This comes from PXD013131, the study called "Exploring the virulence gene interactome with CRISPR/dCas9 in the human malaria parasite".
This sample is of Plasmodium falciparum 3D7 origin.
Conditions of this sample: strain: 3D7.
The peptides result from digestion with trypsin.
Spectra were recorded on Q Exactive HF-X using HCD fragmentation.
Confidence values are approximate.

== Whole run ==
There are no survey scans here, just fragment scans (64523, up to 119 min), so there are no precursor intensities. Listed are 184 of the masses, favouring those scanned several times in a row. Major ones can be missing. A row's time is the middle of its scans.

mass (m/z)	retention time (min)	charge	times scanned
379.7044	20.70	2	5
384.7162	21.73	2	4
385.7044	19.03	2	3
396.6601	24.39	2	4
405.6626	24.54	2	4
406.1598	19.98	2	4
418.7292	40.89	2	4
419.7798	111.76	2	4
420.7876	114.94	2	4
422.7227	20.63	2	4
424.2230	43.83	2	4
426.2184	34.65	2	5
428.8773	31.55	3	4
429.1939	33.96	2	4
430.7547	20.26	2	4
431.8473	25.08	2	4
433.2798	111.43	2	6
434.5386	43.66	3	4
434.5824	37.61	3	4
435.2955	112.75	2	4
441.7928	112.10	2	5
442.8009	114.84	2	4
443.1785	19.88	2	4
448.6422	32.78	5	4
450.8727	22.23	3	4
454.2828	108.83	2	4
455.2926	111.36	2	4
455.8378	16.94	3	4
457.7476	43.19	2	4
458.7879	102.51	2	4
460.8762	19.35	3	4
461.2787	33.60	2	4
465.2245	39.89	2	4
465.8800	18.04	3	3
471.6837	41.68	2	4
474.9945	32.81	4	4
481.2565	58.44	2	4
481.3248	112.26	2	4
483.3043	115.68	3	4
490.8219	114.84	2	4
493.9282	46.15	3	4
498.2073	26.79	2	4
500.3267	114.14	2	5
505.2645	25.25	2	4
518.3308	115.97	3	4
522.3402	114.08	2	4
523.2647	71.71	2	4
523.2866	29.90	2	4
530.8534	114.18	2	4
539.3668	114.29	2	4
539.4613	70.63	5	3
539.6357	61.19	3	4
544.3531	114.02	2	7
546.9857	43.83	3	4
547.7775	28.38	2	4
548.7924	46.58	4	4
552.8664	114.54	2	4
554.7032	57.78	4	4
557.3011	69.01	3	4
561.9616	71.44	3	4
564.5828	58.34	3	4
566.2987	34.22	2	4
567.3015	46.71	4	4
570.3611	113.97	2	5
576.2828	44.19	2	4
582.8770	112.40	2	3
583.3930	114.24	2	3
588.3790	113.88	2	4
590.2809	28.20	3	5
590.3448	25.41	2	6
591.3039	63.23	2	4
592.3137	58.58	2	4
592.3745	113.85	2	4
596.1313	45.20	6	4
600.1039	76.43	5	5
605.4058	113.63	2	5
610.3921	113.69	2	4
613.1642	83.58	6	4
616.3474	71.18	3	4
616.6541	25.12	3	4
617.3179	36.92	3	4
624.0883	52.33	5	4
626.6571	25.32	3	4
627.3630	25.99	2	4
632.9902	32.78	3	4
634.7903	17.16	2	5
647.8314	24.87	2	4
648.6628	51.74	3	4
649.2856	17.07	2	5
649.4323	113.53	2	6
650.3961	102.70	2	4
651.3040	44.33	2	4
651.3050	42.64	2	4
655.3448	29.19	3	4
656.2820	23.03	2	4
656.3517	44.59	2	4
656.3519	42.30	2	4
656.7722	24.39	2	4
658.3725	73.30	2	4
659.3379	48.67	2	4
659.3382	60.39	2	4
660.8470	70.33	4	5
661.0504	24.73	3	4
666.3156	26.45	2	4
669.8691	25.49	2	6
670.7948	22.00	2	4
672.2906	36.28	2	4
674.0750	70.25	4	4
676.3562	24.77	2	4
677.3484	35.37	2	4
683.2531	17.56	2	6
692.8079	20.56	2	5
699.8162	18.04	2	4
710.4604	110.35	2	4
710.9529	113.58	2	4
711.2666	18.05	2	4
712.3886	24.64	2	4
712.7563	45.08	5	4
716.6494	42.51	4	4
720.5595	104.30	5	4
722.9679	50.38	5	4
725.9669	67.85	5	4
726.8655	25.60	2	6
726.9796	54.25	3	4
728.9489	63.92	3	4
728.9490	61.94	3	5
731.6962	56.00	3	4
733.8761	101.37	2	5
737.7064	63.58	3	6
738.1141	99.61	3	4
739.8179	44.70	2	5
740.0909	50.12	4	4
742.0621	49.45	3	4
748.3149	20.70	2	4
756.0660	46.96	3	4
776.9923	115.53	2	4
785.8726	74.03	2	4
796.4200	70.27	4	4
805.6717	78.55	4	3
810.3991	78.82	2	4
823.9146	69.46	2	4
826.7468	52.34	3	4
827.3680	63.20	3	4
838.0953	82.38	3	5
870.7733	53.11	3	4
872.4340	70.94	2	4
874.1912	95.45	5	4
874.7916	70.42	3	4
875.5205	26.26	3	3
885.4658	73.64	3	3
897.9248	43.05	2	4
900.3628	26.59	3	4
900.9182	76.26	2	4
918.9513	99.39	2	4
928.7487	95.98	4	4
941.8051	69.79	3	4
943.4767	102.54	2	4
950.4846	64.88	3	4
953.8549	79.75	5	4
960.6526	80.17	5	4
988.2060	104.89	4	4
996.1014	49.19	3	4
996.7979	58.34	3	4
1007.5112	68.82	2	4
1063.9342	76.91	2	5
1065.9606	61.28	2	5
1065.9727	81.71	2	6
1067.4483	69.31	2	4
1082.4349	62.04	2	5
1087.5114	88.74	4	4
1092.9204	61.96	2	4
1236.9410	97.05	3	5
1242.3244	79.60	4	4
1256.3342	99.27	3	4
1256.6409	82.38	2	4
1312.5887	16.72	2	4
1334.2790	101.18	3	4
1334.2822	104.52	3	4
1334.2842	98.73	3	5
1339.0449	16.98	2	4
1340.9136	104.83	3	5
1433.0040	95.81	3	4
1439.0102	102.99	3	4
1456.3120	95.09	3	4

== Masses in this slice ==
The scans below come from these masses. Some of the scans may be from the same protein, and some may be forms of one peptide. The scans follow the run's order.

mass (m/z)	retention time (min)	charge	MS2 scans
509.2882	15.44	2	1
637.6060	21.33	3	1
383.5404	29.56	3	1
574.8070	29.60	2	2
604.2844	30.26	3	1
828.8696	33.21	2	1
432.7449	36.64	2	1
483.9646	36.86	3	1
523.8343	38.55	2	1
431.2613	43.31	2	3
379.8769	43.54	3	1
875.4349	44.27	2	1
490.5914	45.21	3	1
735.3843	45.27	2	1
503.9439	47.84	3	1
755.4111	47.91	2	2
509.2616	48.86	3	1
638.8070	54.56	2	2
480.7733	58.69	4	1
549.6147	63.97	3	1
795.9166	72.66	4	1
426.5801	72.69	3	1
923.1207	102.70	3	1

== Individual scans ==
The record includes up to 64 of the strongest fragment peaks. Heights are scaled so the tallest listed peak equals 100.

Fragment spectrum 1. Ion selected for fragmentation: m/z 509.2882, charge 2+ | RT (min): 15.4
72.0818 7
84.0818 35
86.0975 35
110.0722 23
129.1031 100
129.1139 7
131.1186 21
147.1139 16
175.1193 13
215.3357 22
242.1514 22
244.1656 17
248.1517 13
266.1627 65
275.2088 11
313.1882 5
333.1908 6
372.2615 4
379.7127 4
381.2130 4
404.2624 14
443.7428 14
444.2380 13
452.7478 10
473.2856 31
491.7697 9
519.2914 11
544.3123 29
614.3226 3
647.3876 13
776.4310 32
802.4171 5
Assignment: LQEKDKTR
Confidence in the match: 99%
Protein: RNA helicase (PF3D7_0209800, Q9TY94)
Fragment matches:
72.0818 7 unassigned
84.0818 35 imm(K-17)
86.0975 35 imm(L/I)
110.0722 23 unassigned
129.1031 100 unassigned
129.1139 7 imm(R)
131.1186 21 unassigned
147.1139 16 unassigned
175.1193 13 y1
215.3357 22 unassigned
242.1514 22 b2
244.1656 17 unassigned
248.1517 13 unassigned
266.1627 65 unassigned
275.2088 11 unassigned
313.1882 5 unassigned
333.1908 6 unassigned
372.2615 4 unassigned
379.7127 4 y6-18^2
381.2130 4 unassigned
404.2624 14 y3
443.7428 14 y7-18^2
444.2380 13 y7-17^2
452.7478 10 y7^2
473.2856 31 unassigned
491.7697 9 unassigned
519.2914 11 y4
544.3123 29 unassigned
614.3226 3 b5
647.3876 13 y5
776.4310 32 y6
802.4171 5 unassigned

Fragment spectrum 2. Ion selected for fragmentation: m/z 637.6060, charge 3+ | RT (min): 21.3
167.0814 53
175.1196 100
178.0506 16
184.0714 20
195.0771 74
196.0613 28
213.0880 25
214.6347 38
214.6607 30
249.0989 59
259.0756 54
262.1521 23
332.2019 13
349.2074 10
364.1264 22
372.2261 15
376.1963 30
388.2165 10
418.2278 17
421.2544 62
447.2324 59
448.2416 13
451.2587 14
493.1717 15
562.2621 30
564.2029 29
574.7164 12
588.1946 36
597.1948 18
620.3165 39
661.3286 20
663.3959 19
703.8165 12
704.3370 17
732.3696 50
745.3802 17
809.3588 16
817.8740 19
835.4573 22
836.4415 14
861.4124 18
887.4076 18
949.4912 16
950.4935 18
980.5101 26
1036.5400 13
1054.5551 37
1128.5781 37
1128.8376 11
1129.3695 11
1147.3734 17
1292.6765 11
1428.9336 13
Assignment: EM[+15.9949]NNDNNNNGDNKFVR
Confidence in the match: 90%
Protein: RNA helicase (PF3D7_0209800, Q9TY94)
Fragment matches:
167.0814 53 unassigned
175.1196 100 y1
178.0506 16 unassigned
184.0714 20 unassigned
195.0771 74 unassigned
196.0613 28 unassigned
213.0880 25 b2-64
214.6347 38 unassigned
214.6607 30 unassigned
249.0989 59 unassigned
259.0756 54 b2-18
262.1521 23 unassigned
332.2019 13 y5^2
349.2074 10 unassigned
364.1264 22 unassigned
372.2261 15 unassigned
376.1963 30 unassigned
388.2165 10 unassigned
418.2278 17 y7^2
421.2544 62 y3
447.2324 59 unassigned
448.2416 13 unassigned
451.2587 14 unassigned
493.1717 15 unassigned
562.2621 30 unassigned
564.2029 29 unassigned
574.7164 12 unassigned
588.1946 36 unassigned
597.1948 18 unassigned
620.3165 39 unassigned
661.3286 20 unassigned
663.3959 19 y5
703.8165 12 y12^2
704.3370 17 unassigned
732.3696 50 unassigned
745.3802 17 unassigned
809.3588 16 y14-17^2
817.8740 19 y14^2
835.4573 22 y7
836.4415 14 unassigned
861.4124 18 unassigned
887.4076 18 unassigned
949.4912 16 y8
950.4935 18 y8 M+1
980.5101 26 unassigned
1036.5400 13 unassigned
1054.5551 37 unassigned
1128.5781 37 unassigned
1128.8376 11 unassigned
1129.3695 11 unassigned
1147.3734 17 unassigned
1292.6765 11 unassigned
1428.9336 13 unassigned

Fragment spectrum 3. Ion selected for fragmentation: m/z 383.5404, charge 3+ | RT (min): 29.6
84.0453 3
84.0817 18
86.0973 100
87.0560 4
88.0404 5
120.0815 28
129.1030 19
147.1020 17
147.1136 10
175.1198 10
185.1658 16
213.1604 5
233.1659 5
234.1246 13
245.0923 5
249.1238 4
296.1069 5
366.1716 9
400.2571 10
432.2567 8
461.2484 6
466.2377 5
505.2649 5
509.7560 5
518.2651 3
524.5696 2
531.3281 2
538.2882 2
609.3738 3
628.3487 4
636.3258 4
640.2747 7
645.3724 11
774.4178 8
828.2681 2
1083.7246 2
Assignment: INFENVKER
Confidence in the match: 99%
Protein: Uncharacterized protein (PF3D7_0822900, Q8IB63)
Fragment matches:
84.0453 3 imm(E-18)
84.0817 18 imm(K-17)
86.0973 100 imm(L/I)
87.0560 4 imm(N)
88.0404 5 unassigned
120.0815 28 imm(F)
129.1030 19 unassigned
147.1020 17 unassigned
147.1136 10 unassigned
175.1198 10 y1
185.1658 16 unassigned
213.1604 5 unassigned
233.1659 5 unassigned
234.1246 13 unassigned
245.0923 5 unassigned
249.1238 4 unassigned
296.1069 5 unassigned
366.1716 9 unassigned
400.2571 10 unassigned
432.2567 8 y3
461.2484 6 y7^2
466.2377 5 unassigned
505.2649 5 unassigned
509.7560 5 y8-17^2
518.2651 3 y8^2
524.5696 2 unassigned
531.3281 2 y4
538.2882 2 unassigned
609.3738 3 unassigned
628.3487 4 y5-17
636.3258 4 unassigned
640.2747 7 unassigned
645.3724 11 y5
774.4178 8 y6
828.2681 2 unassigned
1083.7246 2 unassigned

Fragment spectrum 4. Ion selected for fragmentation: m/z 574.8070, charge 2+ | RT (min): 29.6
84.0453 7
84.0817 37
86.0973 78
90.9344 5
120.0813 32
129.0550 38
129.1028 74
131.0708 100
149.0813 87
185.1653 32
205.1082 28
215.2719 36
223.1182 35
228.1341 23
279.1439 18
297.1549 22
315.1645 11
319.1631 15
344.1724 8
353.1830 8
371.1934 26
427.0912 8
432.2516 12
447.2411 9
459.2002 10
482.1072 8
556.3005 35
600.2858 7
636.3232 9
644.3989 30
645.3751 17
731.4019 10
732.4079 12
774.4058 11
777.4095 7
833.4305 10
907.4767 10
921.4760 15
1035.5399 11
Same neutral mass as scan 3, in a different charge state and at about the same time. Shared peaks include scan 3's y3, y5 and y6.
Assignment: INFENVKER
Confidence in the match: 98%
Protein: Uncharacterized protein (PF3D7_0822900, Q8IB63)
Fragment matches:
84.0453 7 imm(E-18)
84.0817 37 imm(K-17)
86.0973 78 imm(L/I)
90.9344 5 unassigned
120.0813 32 imm(F)
129.0550 38 unassigned
129.1028 74 unassigned
131.0708 100 unassigned
149.0813 87 unassigned
185.1653 32 unassigned
205.1082 28 unassigned
215.2719 36 unassigned
223.1182 35 unassigned
228.1341 23 b2
279.1439 18 unassigned
297.1549 22 unassigned
315.1645 11 unassigned
319.1631 15 unassigned
344.1724 8 unassigned
353.1830 8 unassigned
371.1934 26 unassigned
427.0912 8 unassigned
432.2516 12 y3
447.2411 9 unassigned
459.2002 10 unassigned
482.1072 8 unassigned
556.3005 35 unassigned
600.2858 7 b5-18
636.3232 9 unassigned
644.3989 30 unassigned
645.3751 17 y5
731.4019 10 unassigned
732.4079 12 unassigned
774.4058 11 y6
777.4095 7 unassigned
833.4305 10 unassigned
907.4767 10 unassigned
921.4760 15 y7
1035.5399 11 y8

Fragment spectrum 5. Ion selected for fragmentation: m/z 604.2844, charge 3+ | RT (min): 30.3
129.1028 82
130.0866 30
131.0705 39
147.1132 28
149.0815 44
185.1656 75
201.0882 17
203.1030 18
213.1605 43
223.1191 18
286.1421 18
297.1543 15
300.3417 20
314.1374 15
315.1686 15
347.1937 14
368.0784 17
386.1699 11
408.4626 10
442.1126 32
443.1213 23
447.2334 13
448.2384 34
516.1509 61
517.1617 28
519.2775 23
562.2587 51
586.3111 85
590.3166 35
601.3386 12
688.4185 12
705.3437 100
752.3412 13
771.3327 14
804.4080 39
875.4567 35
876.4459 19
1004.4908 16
Assignment: not identified

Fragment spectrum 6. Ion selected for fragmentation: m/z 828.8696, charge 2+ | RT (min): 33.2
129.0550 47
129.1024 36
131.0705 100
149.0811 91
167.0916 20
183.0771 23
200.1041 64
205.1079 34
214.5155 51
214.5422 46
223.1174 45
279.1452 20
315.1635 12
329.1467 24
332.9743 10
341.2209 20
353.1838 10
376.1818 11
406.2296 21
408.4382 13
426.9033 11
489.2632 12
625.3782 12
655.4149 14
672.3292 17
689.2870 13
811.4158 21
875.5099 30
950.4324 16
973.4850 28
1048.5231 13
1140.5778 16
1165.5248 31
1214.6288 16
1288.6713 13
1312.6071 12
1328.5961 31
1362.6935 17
Assignment: AQEYNTMFHETSAK
Confidence in the match: 90%
Protein: Ras-related protein Rab-6 (PF3D7_1144900, Q8IHR8)
Fragment matches:
129.0550 47 unassigned
129.1024 36 y1-18
131.0705 100 unassigned
149.0811 91 unassigned
167.0916 20 unassigned
183.0771 23 b2-17
200.1041 64 b2
205.1079 34 unassigned
214.5155 51 unassigned
214.5422 46 unassigned
223.1174 45 unassigned
279.1452 20 unassigned
315.1635 12 unassigned
329.1467 24 b3
332.9743 10 unassigned
341.2209 20 unassigned
353.1838 10 unassigned
376.1818 11 unassigned
406.2296 21 y4
408.4382 13 unassigned
426.9033 11 unassigned
489.2632 12 unassigned
625.3782 12 unassigned
655.4149 14 unassigned
672.3292 17 y6
689.2870 13 b6-18
811.4158 21 unassigned
875.5099 30 unassigned
950.4324 16 y8
973.4850 28 unassigned
1048.5231 13 unassigned
1140.5778 16 unassigned
1165.5248 31 y10
1214.6288 16 unassigned
1288.6713 13 unassigned
1312.6071 12 unassigned
1328.5961 31 y11
1362.6935 17 unassigned

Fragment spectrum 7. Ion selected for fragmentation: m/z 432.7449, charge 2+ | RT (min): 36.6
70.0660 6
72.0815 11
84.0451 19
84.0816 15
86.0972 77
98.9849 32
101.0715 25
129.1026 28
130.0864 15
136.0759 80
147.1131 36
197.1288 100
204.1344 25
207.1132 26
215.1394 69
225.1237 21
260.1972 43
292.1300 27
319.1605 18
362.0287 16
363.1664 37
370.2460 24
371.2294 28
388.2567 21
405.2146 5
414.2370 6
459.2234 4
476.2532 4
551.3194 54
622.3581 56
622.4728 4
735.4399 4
Assignment: ELAYQIK
Confidence in the match: 98%
Protein: RNA helicase (PF3D7_0209800, Q9TY94)
Fragment matches:
70.0660 6 unassigned
72.0815 11 unassigned
84.0451 19 imm(E-18)
84.0816 15 imm(K-17)
86.0972 77 imm(L/I)
98.9849 32 unassigned
101.0715 25 imm(Q)
129.1026 28 y1-18
130.0864 15 y1-17
136.0759 80 imm(Y)
147.1131 36 y1
197.1288 100 unassigned
204.1344 25 unassigned
207.1132 26 unassigned
215.1394 69 a2
225.1237 21 b2-18
260.1972 43 y2
292.1300 27 int(YQ)
319.1605 18 unassigned
362.0287 16 unassigned
363.1664 37 int(AYQ)
370.2460 24 y3-18
371.2294 28 y3-17
388.2567 21 y3
405.2146 5 int(YQI)
414.2370 6 unassigned
459.2234 4 b4-18
476.2532 4 int(LAYQ)
551.3194 54 y4
622.3581 56 y5
622.4728 4 unassigned
735.4399 4 y6

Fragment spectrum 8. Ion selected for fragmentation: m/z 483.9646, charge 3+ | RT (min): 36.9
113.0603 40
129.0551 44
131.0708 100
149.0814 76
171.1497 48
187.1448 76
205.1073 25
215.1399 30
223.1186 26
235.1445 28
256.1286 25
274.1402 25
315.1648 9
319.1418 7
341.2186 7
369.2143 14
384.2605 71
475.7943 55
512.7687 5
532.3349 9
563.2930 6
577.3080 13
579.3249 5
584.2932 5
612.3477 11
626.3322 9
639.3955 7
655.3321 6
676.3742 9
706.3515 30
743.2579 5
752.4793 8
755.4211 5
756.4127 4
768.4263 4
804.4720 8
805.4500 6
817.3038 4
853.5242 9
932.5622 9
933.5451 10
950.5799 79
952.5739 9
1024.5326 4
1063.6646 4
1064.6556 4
Assignment: ITATLPTINHLKK
Confidence in the match: 99%
Protein: Phosphoglycerate kinase (PGK, P27362)
Fragment matches:
113.0603 40 unassigned
129.0551 44 unassigned
131.0708 100 unassigned
149.0814 76 unassigned
171.1497 48 unassigned
187.1448 76 a2
205.1073 25 unassigned
215.1399 30 b2
223.1186 26 unassigned
235.1445 28 unassigned
256.1286 25 int(TAT-18)
274.1402 25 int(TAT)
315.1648 9 unassigned
319.1418 7 unassigned
341.2186 7 unassigned
369.2143 14 b4-18
384.2605 71 unassigned
475.7943 55 y8^2
512.7687 5 unassigned
532.3349 9 y9^2
563.2930 6 int(PTINH)
577.3080 13 unassigned
579.3249 5 unassigned
584.2932 5 unassigned
612.3477 11 unassigned
626.3322 9 unassigned
639.3955 7 y5
655.3321 6 unassigned
676.3742 9 int(PTINHL)
706.3515 30 unassigned
743.2579 5 unassigned
752.4793 8 y6
755.4211 5 unassigned
756.4127 4 unassigned
768.4263 4 unassigned
804.4720 8 unassigned
805.4500 6 unassigned
817.3038 4 unassigned
853.5242 9 y7
932.5622 9 y8-18
933.5451 10 y8-17
950.5799 79 y8
952.5739 9 unassigned
1024.5326 4 unassigned
1063.6646 4 y9
1064.6556 4 unassigned

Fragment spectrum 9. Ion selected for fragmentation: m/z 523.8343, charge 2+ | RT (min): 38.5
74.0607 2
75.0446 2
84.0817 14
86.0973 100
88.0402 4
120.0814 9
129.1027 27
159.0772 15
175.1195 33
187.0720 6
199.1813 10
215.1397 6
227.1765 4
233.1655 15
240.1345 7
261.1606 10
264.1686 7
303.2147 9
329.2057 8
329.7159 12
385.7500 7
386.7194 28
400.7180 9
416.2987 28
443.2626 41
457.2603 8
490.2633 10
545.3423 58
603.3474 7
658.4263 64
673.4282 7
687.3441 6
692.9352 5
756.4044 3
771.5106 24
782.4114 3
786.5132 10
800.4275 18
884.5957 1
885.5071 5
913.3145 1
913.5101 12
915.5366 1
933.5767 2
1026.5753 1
Assignment: IFISTPLKK
Confidence in the match: 90%
Protein: RNA helicase (PF3D7_0209800, Q9TY94)
Fragment matches:
74.0607 2 imm(T)
75.0446 2 unassigned
84.0817 14 imm(K-17)
86.0973 100 imm(L/I)
88.0402 4 unassigned
120.0814 9 imm(F)
129.1027 27 y1-18
159.0772 15 unassigned
175.1195 33 unassigned
187.0720 6 unassigned
199.1813 10 unassigned
215.1397 6 unassigned
227.1765 4 unassigned
233.1655 15 a2
240.1345 7 unassigned
261.1606 10 b2
264.1686 7 unassigned
303.2147 9 unassigned
329.2057 8 unassigned
329.7159 12 unassigned
385.7500 7 unassigned
386.7194 28 unassigned
400.7180 9 unassigned
416.2987 28 unassigned
443.2626 41 b4-18
457.2603 8 unassigned
490.2633 10 unassigned
545.3423 58 unassigned
603.3474 7 unassigned
658.4263 64 unassigned
673.4282 7 y6
687.3441 6 unassigned
692.9352 5 unassigned
756.4044 3 unassigned
771.5106 24 unassigned
782.4114 3 unassigned
786.5132 10 y7
800.4275 18 unassigned
884.5957 1 unassigned
885.5071 5 unassigned
913.3145 1 unassigned
913.5101 12 unassigned
915.5366 1 unassigned
933.5767 2 y8
1026.5753 1 unassigned

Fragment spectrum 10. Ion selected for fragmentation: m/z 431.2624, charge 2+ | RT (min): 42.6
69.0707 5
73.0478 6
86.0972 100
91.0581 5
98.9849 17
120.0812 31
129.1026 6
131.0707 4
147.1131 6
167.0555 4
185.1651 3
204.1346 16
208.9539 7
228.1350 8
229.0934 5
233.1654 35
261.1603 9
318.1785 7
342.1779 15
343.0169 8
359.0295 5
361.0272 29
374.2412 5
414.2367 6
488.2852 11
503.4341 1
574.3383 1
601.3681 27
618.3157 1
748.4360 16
Assignment: IFINNIK
Confidence in the match: 85%
Fragment matches:
69.0707 5 unassigned
73.0478 6 unassigned
86.0972 100 imm(L/I)
91.0581 5 unassigned
98.9849 17 unassigned
120.0812 31 imm(F)
129.1026 6 y1-18
131.0707 4 unassigned
147.1131 6 y1
167.0555 4 unassigned
185.1651 3 unassigned
204.1346 16 unassigned
208.9539 7 unassigned
228.1350 8 int(IN)
229.0934 5 int(NN)
233.1654 35 a2
261.1603 9 b2
318.1785 7 unassigned
342.1779 15 int(INN)
343.0169 8 unassigned
359.0295 5 unassigned
361.0272 29 unassigned
374.2412 5 b3
414.2367 6 unassigned
488.2852 11 b4
503.4341 1 unassigned
574.3383 1 unassigned
601.3681 27 y5
618.3157 1 unassigned
748.4360 16 y6

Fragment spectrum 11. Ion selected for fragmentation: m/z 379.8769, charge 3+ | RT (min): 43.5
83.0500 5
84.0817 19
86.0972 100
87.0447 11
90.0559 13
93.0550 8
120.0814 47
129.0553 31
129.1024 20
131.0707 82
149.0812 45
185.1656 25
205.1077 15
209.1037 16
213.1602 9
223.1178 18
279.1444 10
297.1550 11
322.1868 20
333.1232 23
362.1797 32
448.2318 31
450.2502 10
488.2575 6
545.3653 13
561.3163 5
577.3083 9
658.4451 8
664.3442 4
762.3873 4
Assignment: AHLPSALWSR
Confidence in the match: 80%
Protein: Protein MAK16, putative (PF3D7_0203700, A0A143ZWE8), if the peptide is right
Fragment matches:
83.0500 5 unassigned
84.0817 19 unassigned
86.0972 100 imm(L/I)
87.0447 11 unassigned
90.0559 13 unassigned
93.0550 8 unassigned
120.0814 47 unassigned
129.0553 31 unassigned
129.1024 20 unassigned
131.0707 82 unassigned
149.0812 45 unassigned
185.1656 25 unassigned
205.1077 15 unassigned
209.1037 16 b2
213.1602 9 unassigned
223.1178 18 unassigned
279.1444 10 unassigned
297.1550 11 unassigned
322.1868 20 b3
333.1232 23 unassigned
362.1797 32 unassigned
448.2318 31 y3
450.2502 10 unassigned
488.2575 6 b5-18
545.3653 13 unassigned
561.3163 5 y4
577.3083 9 b6
658.4451 8 unassigned
664.3442 4 unassigned
762.3873 4 unassigned

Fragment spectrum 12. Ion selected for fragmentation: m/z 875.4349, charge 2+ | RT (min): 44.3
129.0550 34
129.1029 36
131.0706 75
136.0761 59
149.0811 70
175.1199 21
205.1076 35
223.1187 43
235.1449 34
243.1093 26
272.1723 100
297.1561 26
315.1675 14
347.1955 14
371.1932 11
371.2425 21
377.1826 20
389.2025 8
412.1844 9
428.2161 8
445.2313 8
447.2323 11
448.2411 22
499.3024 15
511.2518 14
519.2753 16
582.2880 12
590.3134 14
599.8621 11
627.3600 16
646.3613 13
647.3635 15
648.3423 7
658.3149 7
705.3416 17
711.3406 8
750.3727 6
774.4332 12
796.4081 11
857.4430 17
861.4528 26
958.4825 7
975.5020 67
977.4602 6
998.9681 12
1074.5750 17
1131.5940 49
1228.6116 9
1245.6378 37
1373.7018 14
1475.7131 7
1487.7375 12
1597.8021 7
Assignment: YVNQNGVNSFQQVPR
Confidence in the match: 99%
Protein: CUGBP Elav-like family member 1 (PF3D7_1359400, Q8IDB7)
Fragment matches:
129.0550 34 unassigned
129.1029 36 unassigned
131.0706 75 unassigned
136.0761 59 imm(Y)
149.0811 70 unassigned
175.1199 21 y1
205.1076 35 unassigned
223.1187 43 unassigned
235.1449 34 a2
243.1093 26 int(NQ)
272.1723 100 y2
297.1561 26 unassigned
315.1675 14 unassigned
347.1955 14 unassigned
371.1932 11 unassigned
371.2425 21 y3
377.1826 20 b3
389.2025 8 unassigned
412.1844 9 unassigned
428.2161 8 unassigned
445.2313 8 unassigned
447.2323 11 unassigned
448.2411 22 unassigned
499.3024 15 y4
511.2518 14 unassigned
519.2753 16 unassigned
582.2880 12 unassigned
590.3134 14 unassigned
599.8621 11 unassigned
627.3600 16 y5
646.3613 13 unassigned
647.3635 15 unassigned
648.3423 7 unassigned
658.3149 7 unassigned
705.3416 17 unassigned
711.3406 8 unassigned
750.3727 6 unassigned
774.4332 12 y6
796.4081 11 unassigned
857.4430 17 unassigned
861.4528 26 y7
958.4825 7 y8-17
975.5020 67 y8
977.4602 6 unassigned
998.9681 12 unassigned
1074.5750 17 y9
1131.5940 49 y10
1228.6116 9 y11-17
1245.6378 37 y11
1373.7018 14 y12
1475.7131 7 unassigned
1487.7375 12 y13
1597.8021 7 unassigned

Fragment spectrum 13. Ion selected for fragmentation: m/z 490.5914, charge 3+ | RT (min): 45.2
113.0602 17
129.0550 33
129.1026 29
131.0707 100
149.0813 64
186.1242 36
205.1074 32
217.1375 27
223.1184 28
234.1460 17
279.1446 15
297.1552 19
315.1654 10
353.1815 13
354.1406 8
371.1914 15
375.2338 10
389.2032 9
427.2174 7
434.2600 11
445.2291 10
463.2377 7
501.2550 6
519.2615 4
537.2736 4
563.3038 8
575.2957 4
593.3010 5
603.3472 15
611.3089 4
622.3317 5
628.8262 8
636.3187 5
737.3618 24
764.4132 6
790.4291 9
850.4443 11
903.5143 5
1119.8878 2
Assignment: NVTDHINIESISK
Confidence in the match: 99%
Protein: Uncharacterized protein (PF3D7_0822900, Q8IB63)
Fragment matches:
113.0602 17 unassigned
129.0550 33 unassigned
129.1026 29 y1-18
131.0707 100 unassigned
149.0813 64 unassigned
186.1242 36 a2
205.1074 32 unassigned
217.1375 27 unassigned
223.1184 28 unassigned
234.1460 17 y2
279.1446 15 unassigned
297.1552 19 b3-18
315.1654 10 b3
353.1815 13 unassigned
354.1406 8 int(TDH)
371.1914 15 unassigned
375.2338 10 unassigned
389.2032 9 unassigned
427.2174 7 unassigned
434.2600 11 y4
445.2291 10 b8-18^2
463.2377 7 unassigned
501.2550 6 unassigned
519.2615 4 unassigned
537.2736 4 unassigned
563.3038 8 y5
575.2957 4 unassigned
593.3010 5 unassigned
603.3472 15 unassigned
611.3089 4 unassigned
622.3317 5 unassigned
628.8262 8 y11^2
636.3187 5 unassigned
737.3618 24 unassigned
764.4132 6 unassigned
790.4291 9 y7
850.4443 11 unassigned
903.5143 5 y8
1119.8878 2 unassigned

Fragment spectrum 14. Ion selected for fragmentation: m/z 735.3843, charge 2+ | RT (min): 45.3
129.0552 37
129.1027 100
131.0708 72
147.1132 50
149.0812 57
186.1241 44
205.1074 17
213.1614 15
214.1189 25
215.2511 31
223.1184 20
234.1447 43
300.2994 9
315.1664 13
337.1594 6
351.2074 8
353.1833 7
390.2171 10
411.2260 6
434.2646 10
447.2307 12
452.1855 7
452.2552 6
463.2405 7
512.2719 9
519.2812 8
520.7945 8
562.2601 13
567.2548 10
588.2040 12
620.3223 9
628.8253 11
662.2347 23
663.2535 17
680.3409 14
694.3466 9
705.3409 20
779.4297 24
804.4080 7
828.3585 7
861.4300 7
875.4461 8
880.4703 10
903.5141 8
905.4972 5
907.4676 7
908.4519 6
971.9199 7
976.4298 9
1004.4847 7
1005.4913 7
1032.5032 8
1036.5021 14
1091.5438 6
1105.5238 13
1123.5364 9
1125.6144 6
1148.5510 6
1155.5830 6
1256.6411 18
The same neutral mass as scan 13, at another charge and at about the same time. Shared peaks include that scan's b3, y2, y4, y8 and y11^2.
Assignment: NVTDHINIESISK
Confidence in the match: 99%
Protein: Uncharacterized protein (PF3D7_0822900, Q8IB63)
Fragment matches:
129.0552 37 unassigned
129.1027 100 y1-18
131.0708 72 unassigned
147.1132 50 y1
149.0812 57 unassigned
186.1241 44 a2
205.1074 17 unassigned
213.1614 15 unassigned
214.1189 25 b2
215.2511 31 unassigned
223.1184 20 unassigned
234.1447 43 y2
300.2994 9 unassigned
315.1664 13 b3
337.1594 6 unassigned
351.2074 8 unassigned
353.1833 7 unassigned
390.2171 10 unassigned
411.2260 6 unassigned
434.2646 10 y4
447.2307 12 unassigned
452.1855 7 unassigned
452.2552 6 y8^2
463.2405 7 unassigned
512.2719 9 y9-17^2
519.2812 8 unassigned
520.7945 8 y9^2
562.2601 13 unassigned
567.2548 10 b5
588.2040 12 unassigned
620.3223 9 y11-17^2
628.8253 11 y11^2
662.2347 23 unassigned
663.2535 17 unassigned
680.3409 14 b6
694.3466 9 unassigned
705.3409 20 unassigned
779.4297 24 unassigned
804.4080 7 unassigned
828.3585 7 unassigned
861.4300 7 unassigned
875.4461 8 unassigned
880.4703 10 unassigned
903.5141 8 y8
905.4972 5 unassigned
907.4676 7 b8
908.4519 6 unassigned
971.9199 7 unassigned
976.4298 9 unassigned
1004.4847 7 unassigned
1005.4913 7 unassigned
1032.5032 8 unassigned
1036.5021 14 b9
1091.5438 6 unassigned
1105.5238 13 b10-18
1123.5364 9 b10
1125.6144 6 unassigned
1148.5510 6 unassigned
1155.5830 6 y10
1256.6411 18 y11

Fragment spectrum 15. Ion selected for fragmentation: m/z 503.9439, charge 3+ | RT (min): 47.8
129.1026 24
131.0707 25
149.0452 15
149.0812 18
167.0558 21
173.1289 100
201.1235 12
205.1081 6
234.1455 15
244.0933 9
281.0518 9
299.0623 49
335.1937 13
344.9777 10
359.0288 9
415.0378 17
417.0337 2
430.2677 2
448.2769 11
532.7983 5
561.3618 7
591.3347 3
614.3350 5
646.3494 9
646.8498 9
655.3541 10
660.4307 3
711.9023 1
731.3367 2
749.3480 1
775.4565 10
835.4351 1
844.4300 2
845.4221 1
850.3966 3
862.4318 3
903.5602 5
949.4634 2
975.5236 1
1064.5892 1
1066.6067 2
Assignment: SIENYKDVILTSK
Confidence in the match: 99%
Protein: Phosphoglycerate kinase (PGK, P27362)
Fragment matches:
129.1026 24 y1-18
131.0707 25 unassigned
149.0452 15 unassigned
149.0812 18 unassigned
167.0558 21 unassigned
173.1289 100 a2
201.1235 12 b2
205.1081 6 unassigned
234.1455 15 y2
244.0933 9 int(EN)
281.0518 9 unassigned
299.0623 49 unassigned
335.1937 13 y3
344.9777 10 unassigned
359.0288 9 unassigned
415.0378 17 unassigned
417.0337 2 unassigned
430.2677 2 y4-18
448.2769 11 y4
532.7983 5 unassigned
561.3618 7 y5
591.3347 3 unassigned
614.3350 5 unassigned
646.3494 9 y11-18^2
646.8498 9 y11-18^2 M+1
655.3541 10 y11^2
660.4307 3 y6
711.9023 1 y12^2
731.3367 2 unassigned
749.3480 1 unassigned
775.4565 10 y7
835.4351 1 unassigned
844.4300 2 unassigned
845.4221 1 unassigned
850.3966 3 b7
862.4318 3 unassigned
903.5602 5 y8
949.4634 2 b8
975.5236 1 unassigned
1064.5892 1 unassigned
1066.6067 2 y9

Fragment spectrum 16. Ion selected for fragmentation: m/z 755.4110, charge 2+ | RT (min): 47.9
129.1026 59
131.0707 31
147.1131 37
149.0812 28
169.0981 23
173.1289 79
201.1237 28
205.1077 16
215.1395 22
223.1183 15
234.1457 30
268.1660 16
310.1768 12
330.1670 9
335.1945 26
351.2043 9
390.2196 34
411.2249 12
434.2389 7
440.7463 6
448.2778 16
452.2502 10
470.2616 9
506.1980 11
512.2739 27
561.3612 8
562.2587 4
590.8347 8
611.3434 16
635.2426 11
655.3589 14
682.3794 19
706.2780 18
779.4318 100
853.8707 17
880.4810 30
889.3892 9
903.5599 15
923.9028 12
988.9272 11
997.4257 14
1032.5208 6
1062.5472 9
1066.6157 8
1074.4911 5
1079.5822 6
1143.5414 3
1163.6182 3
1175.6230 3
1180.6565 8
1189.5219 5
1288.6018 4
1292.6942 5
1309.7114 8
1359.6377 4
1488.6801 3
Same neutral mass as scan 15, in a different charge state and at about the same time. The peaks in common include that scan's b2, y2, y3, y4, y5, y8, y9 and y11^2.
Assignment: SIENYKDVILTSK
Confidence in the match: 99%
Protein: Phosphoglycerate kinase (PGK, P27362)
Fragment matches:
129.1026 59 y1-18
131.0707 31 unassigned
147.1131 37 y1
149.0812 28 unassigned
169.0981 23 unassigned
173.1289 79 a2
201.1237 28 b2
205.1077 16 unassigned
215.1395 22 unassigned
223.1183 15 unassigned
234.1457 30 y2
268.1660 16 unassigned
310.1768 12 unassigned
330.1670 9 b3
335.1945 26 y3
351.2043 9 unassigned
390.2196 34 unassigned
411.2249 12 unassigned
434.2389 7 unassigned
440.7463 6 unassigned
448.2778 16 y4
452.2502 10 unassigned
470.2616 9 unassigned
506.1980 11 unassigned
512.2739 27 unassigned
561.3612 8 y5
562.2587 4 unassigned
590.8347 8 y10^2
611.3434 16 unassigned
635.2426 11 unassigned
655.3589 14 y11^2
682.3794 19 unassigned
706.2780 18 unassigned
779.4318 100 unassigned
853.8707 17 unassigned
880.4810 30 unassigned
889.3892 9 unassigned
903.5599 15 y8
923.9028 12 unassigned
988.9272 11 unassigned
997.4257 14 unassigned
1032.5208 6 unassigned
1062.5472 9 b9
1066.6157 8 y9
1074.4911 5 unassigned
1079.5822 6 unassigned
1143.5414 3 unassigned
1163.6182 3 unassigned
1175.6230 3 b10
1180.6565 8 y10
1189.5219 5 unassigned
1288.6018 4 unassigned
1292.6942 5 unassigned
1309.7114 8 y11
1359.6377 4 unassigned
1488.6801 3 unassigned

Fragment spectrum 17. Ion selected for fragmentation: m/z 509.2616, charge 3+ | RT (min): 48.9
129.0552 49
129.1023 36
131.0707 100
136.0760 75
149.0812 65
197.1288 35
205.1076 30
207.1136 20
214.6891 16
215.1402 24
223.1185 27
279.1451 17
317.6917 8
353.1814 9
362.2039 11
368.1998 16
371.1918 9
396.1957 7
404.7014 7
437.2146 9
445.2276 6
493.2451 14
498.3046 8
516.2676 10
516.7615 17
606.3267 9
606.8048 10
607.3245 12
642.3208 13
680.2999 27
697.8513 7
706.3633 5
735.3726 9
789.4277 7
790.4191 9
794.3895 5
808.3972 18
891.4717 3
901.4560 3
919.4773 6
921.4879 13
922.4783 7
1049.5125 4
Assignment: ELAYQIKNEFDR
Confidence in the match: 80%
Protein: RNA helicase (PF3D7_0209800, Q9TY94), if the peptide is right
Fragment matches:
129.0552 49 unassigned
129.1023 36 unassigned
131.0707 100 unassigned
136.0760 75 imm(Y)
149.0812 65 unassigned
197.1288 35 unassigned
205.1076 30 unassigned
207.1136 20 unassigned
214.6891 16 unassigned
215.1402 24 a2
223.1185 27 unassigned
279.1451 17 unassigned
317.6917 8 unassigned
353.1814 9 unassigned
362.2039 11 unassigned
368.1998 16 unassigned
371.1918 9 unassigned
396.1957 7 unassigned
404.7014 7 y6^2
437.2146 9 y3
445.2276 6 unassigned
493.2451 14 unassigned
498.3046 8 unassigned
516.2676 10 y8-18^2
516.7615 17 y8-17^2
606.3267 9 unassigned
606.8048 10 y9^2
607.3245 12 unassigned
642.3208 13 y10^2
680.2999 27 y5
697.8513 7 unassigned
706.3633 5 unassigned
735.3726 9 unassigned
789.4277 7 unassigned
790.4191 9 unassigned
794.3895 5 unassigned
808.3972 18 y6
891.4717 3 unassigned
901.4560 3 unassigned
919.4773 6 unassigned
921.4879 13 y7
922.4783 7 unassigned
1049.5125 4 unassigned

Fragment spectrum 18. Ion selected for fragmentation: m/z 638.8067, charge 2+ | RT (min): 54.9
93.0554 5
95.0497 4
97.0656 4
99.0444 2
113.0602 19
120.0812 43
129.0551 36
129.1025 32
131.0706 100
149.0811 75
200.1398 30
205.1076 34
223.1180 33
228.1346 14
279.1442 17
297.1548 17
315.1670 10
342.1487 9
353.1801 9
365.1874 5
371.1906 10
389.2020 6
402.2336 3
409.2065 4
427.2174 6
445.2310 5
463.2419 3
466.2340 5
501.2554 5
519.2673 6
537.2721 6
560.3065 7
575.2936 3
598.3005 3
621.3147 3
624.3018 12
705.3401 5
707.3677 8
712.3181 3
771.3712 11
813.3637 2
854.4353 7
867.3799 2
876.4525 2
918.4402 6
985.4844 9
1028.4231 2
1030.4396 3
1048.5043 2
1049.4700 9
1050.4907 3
Assignment: QVMFFSATM[+15.9949]AK
Confidence in the match: 99%
Protein: RNA helicase (PF3D7_0209800, Q9TY94)
Fragment matches:
93.0554 5 unassigned
95.0497 4 unassigned
97.0656 4 unassigned
99.0444 2 unassigned
113.0602 19 unassigned
120.0812 43 imm(F)
129.0551 36 unassigned
129.1025 32 y1-18
131.0706 100 unassigned
149.0811 75 unassigned
200.1398 30 a2
205.1076 34 unassigned
223.1180 33 unassigned
228.1346 14 b2
279.1442 17 unassigned
297.1548 17 unassigned
315.1670 10 unassigned
342.1487 9 b3-17
353.1801 9 unassigned
365.1874 5 y3
371.1906 10 unassigned
389.2020 6 unassigned
402.2336 3 y4-64
409.2065 4 unassigned
427.2174 6 unassigned
445.2310 5 unassigned
463.2419 3 unassigned
466.2340 5 y4
501.2554 5 unassigned
519.2673 6 unassigned
537.2721 6 y5
560.3065 7 y6-64
575.2936 3 unassigned
598.3005 3 unassigned
621.3147 3 unassigned
624.3018 12 y6
705.3401 5 unassigned
707.3677 8 unassigned
712.3181 3 unassigned
771.3712 11 y7
813.3637 2 unassigned
854.4353 7 unassigned
867.3799 2 unassigned
876.4525 2 unassigned
918.4402 6 y8
985.4844 9 y9-64
1028.4231 2 unassigned
1030.4396 3 unassigned
1048.5043 2 unassigned
1049.4700 9 unassigned
1050.4907 3 unassigned

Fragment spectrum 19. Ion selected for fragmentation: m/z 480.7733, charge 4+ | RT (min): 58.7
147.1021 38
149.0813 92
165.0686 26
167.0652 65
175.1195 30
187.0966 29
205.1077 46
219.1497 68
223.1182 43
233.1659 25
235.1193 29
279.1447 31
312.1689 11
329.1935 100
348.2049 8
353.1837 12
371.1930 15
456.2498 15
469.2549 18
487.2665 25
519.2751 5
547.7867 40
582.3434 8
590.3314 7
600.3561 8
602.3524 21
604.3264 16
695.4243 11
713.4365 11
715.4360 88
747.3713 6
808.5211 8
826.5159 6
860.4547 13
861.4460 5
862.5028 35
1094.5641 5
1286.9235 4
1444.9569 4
Assignment: LFKEDNIPHIIIGTPGR
Confidence in the match: 99%
Protein: RNA helicase (PF3D7_0209800, Q9TY94)
Fragment matches:
147.1021 38 unassigned
149.0813 92 unassigned
165.0686 26 unassigned
167.0652 65 unassigned
175.1195 30 y1
187.0966 29 unassigned
205.1077 46 unassigned
219.1497 68 unassigned
223.1182 43 unassigned
233.1659 25 a2
235.1193 29 unassigned
279.1447 31 unassigned
312.1689 11 y3-17
329.1935 100 y3
348.2049 8 int(IPH)
353.1837 12 unassigned
371.1930 15 unassigned
456.2498 15 unassigned
469.2549 18 y5-18
487.2665 25 y5
519.2751 5 unassigned
547.7867 40 b9^2
582.3434 8 y6-18
590.3314 7 unassigned
600.3561 8 y6
602.3524 21 unassigned
604.3264 16 b10^2
695.4243 11 y7-18
713.4365 11 y7
715.4360 88 unassigned
747.3713 6 b6
808.5211 8 unassigned
826.5159 6 y8
860.4547 13 b7
861.4460 5 unassigned
862.5028 35 unassigned
1094.5641 5 b9
1286.9235 4 unassigned
1444.9569 4 unassigned

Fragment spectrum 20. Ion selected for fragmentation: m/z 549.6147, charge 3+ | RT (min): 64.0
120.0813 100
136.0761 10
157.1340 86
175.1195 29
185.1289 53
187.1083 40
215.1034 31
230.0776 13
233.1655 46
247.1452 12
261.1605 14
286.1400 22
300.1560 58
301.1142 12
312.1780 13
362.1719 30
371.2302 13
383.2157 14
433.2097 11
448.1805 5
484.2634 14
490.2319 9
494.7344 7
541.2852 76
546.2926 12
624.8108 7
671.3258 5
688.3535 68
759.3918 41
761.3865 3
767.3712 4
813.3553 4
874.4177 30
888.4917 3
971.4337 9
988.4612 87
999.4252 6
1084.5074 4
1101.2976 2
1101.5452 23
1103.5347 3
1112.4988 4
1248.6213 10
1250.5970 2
Assignment: LADVFINDAFGTAHR
Confidence in the match: 99%
Protein: Phosphoglycerate kinase (PGK, P27362)
Fragment matches:
120.0813 100 imm(F)
136.0761 10 unassigned
157.1340 86 a2
175.1195 29 y1
185.1289 53 b2
187.1083 40 int(DV-28)
215.1034 31 int(DV)
230.0776 13 int(ND)
233.1655 46 int(FI-28)
247.1452 12 int(VF)
261.1605 14 int(FI)
286.1400 22 int(ADV)
300.1560 58 b3
301.1142 12 int(NDA)
312.1780 13 y2
362.1719 30 int(DVF)
371.2302 13 unassigned
383.2157 14 y3
433.2097 11 int(ADVF)
448.1805 5 int(NDAF)
484.2634 14 y4
490.2319 9 int(FIND)
494.7344 7 y9^2
541.2852 76 y5
546.2926 12 b5
624.8108 7 y11^2
671.3258 5 y6-17
688.3535 68 y6
759.3918 41 y7
761.3865 3 unassigned
767.3712 4 y14^2
813.3553 4 unassigned
874.4177 30 y8
888.4917 3 unassigned
971.4337 9 y9-17
988.4612 87 y9
999.4252 6 unassigned
1084.5074 4 unassigned
1101.2976 2 unassigned
1101.5452 23 y10
1103.5347 3 unassigned
1112.4988 4 unassigned
1248.6213 10 y11
1250.5970 2 unassigned

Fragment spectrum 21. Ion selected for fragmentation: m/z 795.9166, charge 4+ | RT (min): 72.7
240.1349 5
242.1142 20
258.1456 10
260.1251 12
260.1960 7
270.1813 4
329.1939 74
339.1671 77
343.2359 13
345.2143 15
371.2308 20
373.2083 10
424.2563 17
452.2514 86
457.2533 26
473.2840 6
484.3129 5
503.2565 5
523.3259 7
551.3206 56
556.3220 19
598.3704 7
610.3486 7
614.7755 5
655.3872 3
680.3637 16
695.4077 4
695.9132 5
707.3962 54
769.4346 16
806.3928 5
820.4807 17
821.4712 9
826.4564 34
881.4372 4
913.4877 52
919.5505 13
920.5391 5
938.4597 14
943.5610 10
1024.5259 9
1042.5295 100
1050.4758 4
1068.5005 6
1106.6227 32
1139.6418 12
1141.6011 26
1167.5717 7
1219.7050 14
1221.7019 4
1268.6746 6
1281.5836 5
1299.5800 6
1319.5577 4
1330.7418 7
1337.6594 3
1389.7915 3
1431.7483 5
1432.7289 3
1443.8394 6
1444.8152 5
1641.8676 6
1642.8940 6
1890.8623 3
Assignment: TTGIVLDSGDGVSHTVPIYEGYVLPHAINR
Confidence in the match: 90%
Protein: Actin-2 (ACT2, Q8ILW9)
Fragment matches:
240.1349 5 unassigned
242.1142 20 b3-18
258.1456 10 unassigned
260.1251 12 b3
260.1960 7 unassigned
270.1813 4 unassigned
329.1939 74 unassigned
339.1671 77 unassigned
343.2359 13 unassigned
345.2143 15 a4
371.2308 20 unassigned
373.2083 10 b4
424.2563 17 unassigned
452.2514 86 unassigned
457.2533 26 unassigned
473.2840 6 y4
484.3129 5 unassigned
503.2565 5 unassigned
523.3259 7 unassigned
551.3206 56 unassigned
556.3220 19 unassigned
598.3704 7 unassigned
610.3486 7 y5
614.7755 5 unassigned
655.3872 3 unassigned
680.3637 16 unassigned
695.4077 4 unassigned
695.9132 5 unassigned
707.3962 54 y6
769.4346 16 unassigned
806.3928 5 unassigned
820.4807 17 y7
821.4712 9 unassigned
826.4564 34 unassigned
881.4372 4 unassigned
913.4877 52 unassigned
919.5505 13 y8
920.5391 5 unassigned
938.4597 14 unassigned
943.5610 10 unassigned
1024.5259 9 unassigned
1042.5295 100 unassigned
1050.4758 4 unassigned
1068.5005 6 unassigned
1106.6227 32 unassigned
1139.6418 12 y10
1141.6011 26 unassigned
1167.5717 7 unassigned
1219.7050 14 unassigned
1221.7019 4 unassigned
1268.6746 6 y11
1281.5836 5 unassigned
1299.5800 6 unassigned
1319.5577 4 unassigned
1330.7418 7 unassigned
1337.6594 3 unassigned
1389.7915 3 unassigned
1431.7483 5 y12
1432.7289 3 unassigned
1443.8394 6 unassigned
1444.8152 5 unassigned
1641.8676 6 y14
1642.8940 6 unassigned
1890.8623 3 unassigned
Apparently also in the isolation window: ISGLIYEEIRGVLK, charge 2, m/z 795.47; its peaks: b3 258.1456, y2 260.1960, b4 371.2308, b5 484.3129, y8 943.5610, y9 1106.6227, y10 1219.7050, b12 1330.7418

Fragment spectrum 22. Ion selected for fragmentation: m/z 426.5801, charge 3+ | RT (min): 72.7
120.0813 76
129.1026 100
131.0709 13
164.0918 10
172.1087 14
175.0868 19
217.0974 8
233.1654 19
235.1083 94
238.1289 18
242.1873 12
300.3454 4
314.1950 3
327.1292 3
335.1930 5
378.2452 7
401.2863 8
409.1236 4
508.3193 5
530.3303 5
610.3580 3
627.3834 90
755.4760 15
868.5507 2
Assignment: DFFLKPELLR
Confidence in the match: 99%
Protein: RNA helicase (PF3D7_0209800, Q9TY94)
Fragment matches:
120.0813 76 imm(F)
129.1026 100 unassigned
131.0709 13 unassigned
164.0918 10 unassigned
172.1087 14 unassigned
175.0868 19 unassigned
217.0974 8 unassigned
233.1654 19 unassigned
235.1083 94 a2
238.1289 18 unassigned
242.1873 12 int(LK)
300.3454 4 unassigned
314.1950 3 y5^2
327.1292 3 unassigned
335.1930 5 unassigned
378.2452 7 y6^2
401.2863 8 y3
409.1236 4 unassigned
508.3193 5 y8^2
530.3303 5 y4
610.3580 3 y5-17
627.3834 90 y5
755.4760 15 y6
868.5507 2 unassigned

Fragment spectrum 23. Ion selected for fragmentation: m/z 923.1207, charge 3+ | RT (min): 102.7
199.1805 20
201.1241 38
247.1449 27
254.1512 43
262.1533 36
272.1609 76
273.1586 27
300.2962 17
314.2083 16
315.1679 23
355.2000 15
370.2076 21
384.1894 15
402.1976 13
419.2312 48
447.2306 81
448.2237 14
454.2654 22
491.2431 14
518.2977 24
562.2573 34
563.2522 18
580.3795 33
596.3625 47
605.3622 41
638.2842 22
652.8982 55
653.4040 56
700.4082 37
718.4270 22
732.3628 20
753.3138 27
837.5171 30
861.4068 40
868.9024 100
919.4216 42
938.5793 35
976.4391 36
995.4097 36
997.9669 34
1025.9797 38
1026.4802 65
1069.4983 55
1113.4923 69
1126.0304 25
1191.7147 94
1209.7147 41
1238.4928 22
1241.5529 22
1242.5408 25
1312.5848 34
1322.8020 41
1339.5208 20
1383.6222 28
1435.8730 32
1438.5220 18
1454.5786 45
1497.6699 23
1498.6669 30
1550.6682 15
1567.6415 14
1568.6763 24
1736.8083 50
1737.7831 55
Assignment: TAVFVLSILQQLDTNENQDM[+15.9949]QDTK
Confidence in the match: 98%
Protein: RNA helicase (PF3D7_0209800, Q9TY94)
Fragment matches:
199.1805 20 unassigned
201.1241 38 unassigned
247.1449 27 unassigned
254.1512 43 b3-18
262.1533 36 unassigned
272.1609 76 b3
273.1586 27 unassigned
300.2962 17 unassigned
314.2083 16 int(LSI)
315.1679 23 unassigned
355.2000 15 unassigned
370.2076 21 int(LQQ)
384.1894 15 unassigned
402.1976 13 unassigned
419.2312 48 b4
447.2306 81 unassigned
448.2237 14 unassigned
454.2654 22 unassigned
491.2431 14 y4
518.2977 24 b5
562.2573 34 unassigned
563.2522 18 unassigned
580.3795 33 unassigned
596.3625 47 unassigned
605.3622 41 unassigned
638.2842 22 y5
652.8982 55 unassigned
653.4040 56 unassigned
700.4082 37 b7-18
718.4270 22 b7
732.3628 20 unassigned
753.3138 27 y6
837.5171 30 unassigned
861.4068 40 unassigned
868.9024 100 unassigned
919.4216 42 unassigned
938.5793 35 unassigned
976.4391 36 unassigned
995.4097 36 y8
997.9669 34 unassigned
1025.9797 38 unassigned
1026.4802 65 unassigned
1069.4983 55 unassigned
1113.4923 69 unassigned
1126.0304 25 unassigned
1191.7147 94 unassigned
1209.7147 41 unassigned
1238.4928 22 y10
1241.5529 22 unassigned
1242.5408 25 unassigned
1312.5848 34 unassigned
1322.8020 41 unassigned
1339.5208 20 y11
1383.6222 28 unassigned
1435.8730 32 unassigned
1438.5220 18 unassigned
1454.5786 45 y12
1497.6699 23 unassigned
1498.6669 30 unassigned
1550.6682 15 unassigned
1567.6415 14 y13
1568.6763 24 unassigned
1736.8083 50 unassigned
1737.7831 55 unassigned

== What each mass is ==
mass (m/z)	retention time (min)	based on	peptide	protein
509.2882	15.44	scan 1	LQEKDKTR	RNA helicase (Q9TY94)
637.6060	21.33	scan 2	EM[+15.9949]NNDNNNNGDNKFVR	RNA helicase (Q9TY94)
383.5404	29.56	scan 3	INFENVKER	Uncharacterized protein (Q8IB63)
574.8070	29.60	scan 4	INFENVKER	Uncharacterized protein (Q8IB63)
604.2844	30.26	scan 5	unknown	-
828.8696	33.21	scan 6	AQEYNTMFHETSAK	Ras-related protein Rab-6 (Q8IHR8)
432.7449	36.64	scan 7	ELAYQIK	RNA helicase (Q9TY94)
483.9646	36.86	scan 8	ITATLPTINHLKK	PGK
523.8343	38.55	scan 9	IFISTPLKK	RNA helicase (Q9TY94)
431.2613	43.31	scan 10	IFINNIK	-
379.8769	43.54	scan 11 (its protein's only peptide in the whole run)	AHLPSALWSR (uncertain)	Protein MAK16, putative (A0A143ZWE8), if the peptide is right (rests on one peptide)
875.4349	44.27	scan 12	YVNQNGVNSFQQVPR	CUGBP Elav-like family member 1 (Q8IDB7)
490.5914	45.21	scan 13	NVTDHINIESISK	Uncharacterized protein (Q8IB63)
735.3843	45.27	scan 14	NVTDHINIESISK	Uncharacterized protein (Q8IB63)
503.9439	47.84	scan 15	SIENYKDVILTSK	PGK
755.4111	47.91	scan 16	SIENYKDVILTSK	PGK
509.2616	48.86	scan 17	ELAYQIKNEFDR (uncertain)	RNA helicase (Q9TY94), if the peptide is right
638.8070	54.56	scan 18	QVMFFSATM[+15.9949]AK	RNA helicase (Q9TY94)
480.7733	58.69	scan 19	LFKEDNIPHIIIGTPGR	RNA helicase (Q9TY94)
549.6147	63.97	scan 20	LADVFINDAFGTAHR	PGK
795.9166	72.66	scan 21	TTGIVLDSGDGVSHTVPIYEGYVLPHAINR	ACT2
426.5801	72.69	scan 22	DFFLKPELLR	RNA helicase (Q9TY94)
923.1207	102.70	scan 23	TAVFVLSILQQLDTNENQDM[+15.9949]QDTK	RNA helicase (Q9TY94)

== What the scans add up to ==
- Scans 1, 2, 7, 9, 18, 19, 22 and 23: 8 peptides of RNA helicase (PF3D7_0209800, Q9TY94). These scans cover residues 59-68, 106-145, 154-160, 190-206, 245-264 and 300-307 of its 457 residues. Scan 17 may belong here too.
- Scans 3, 4, 13 and 14: 2 peptides of Uncharacterized protein (PF3D7_0822900, Q8IB63). These scans cover residues 801-809 and 814-826 of its 1176 residues.
- Scans 8, 15, 16 and 20: 3 peptides of Phosphoglycerate kinase (PGK, P27362). These scans cover residues 40-52, 156-170 and 319-331 of its 416 residues.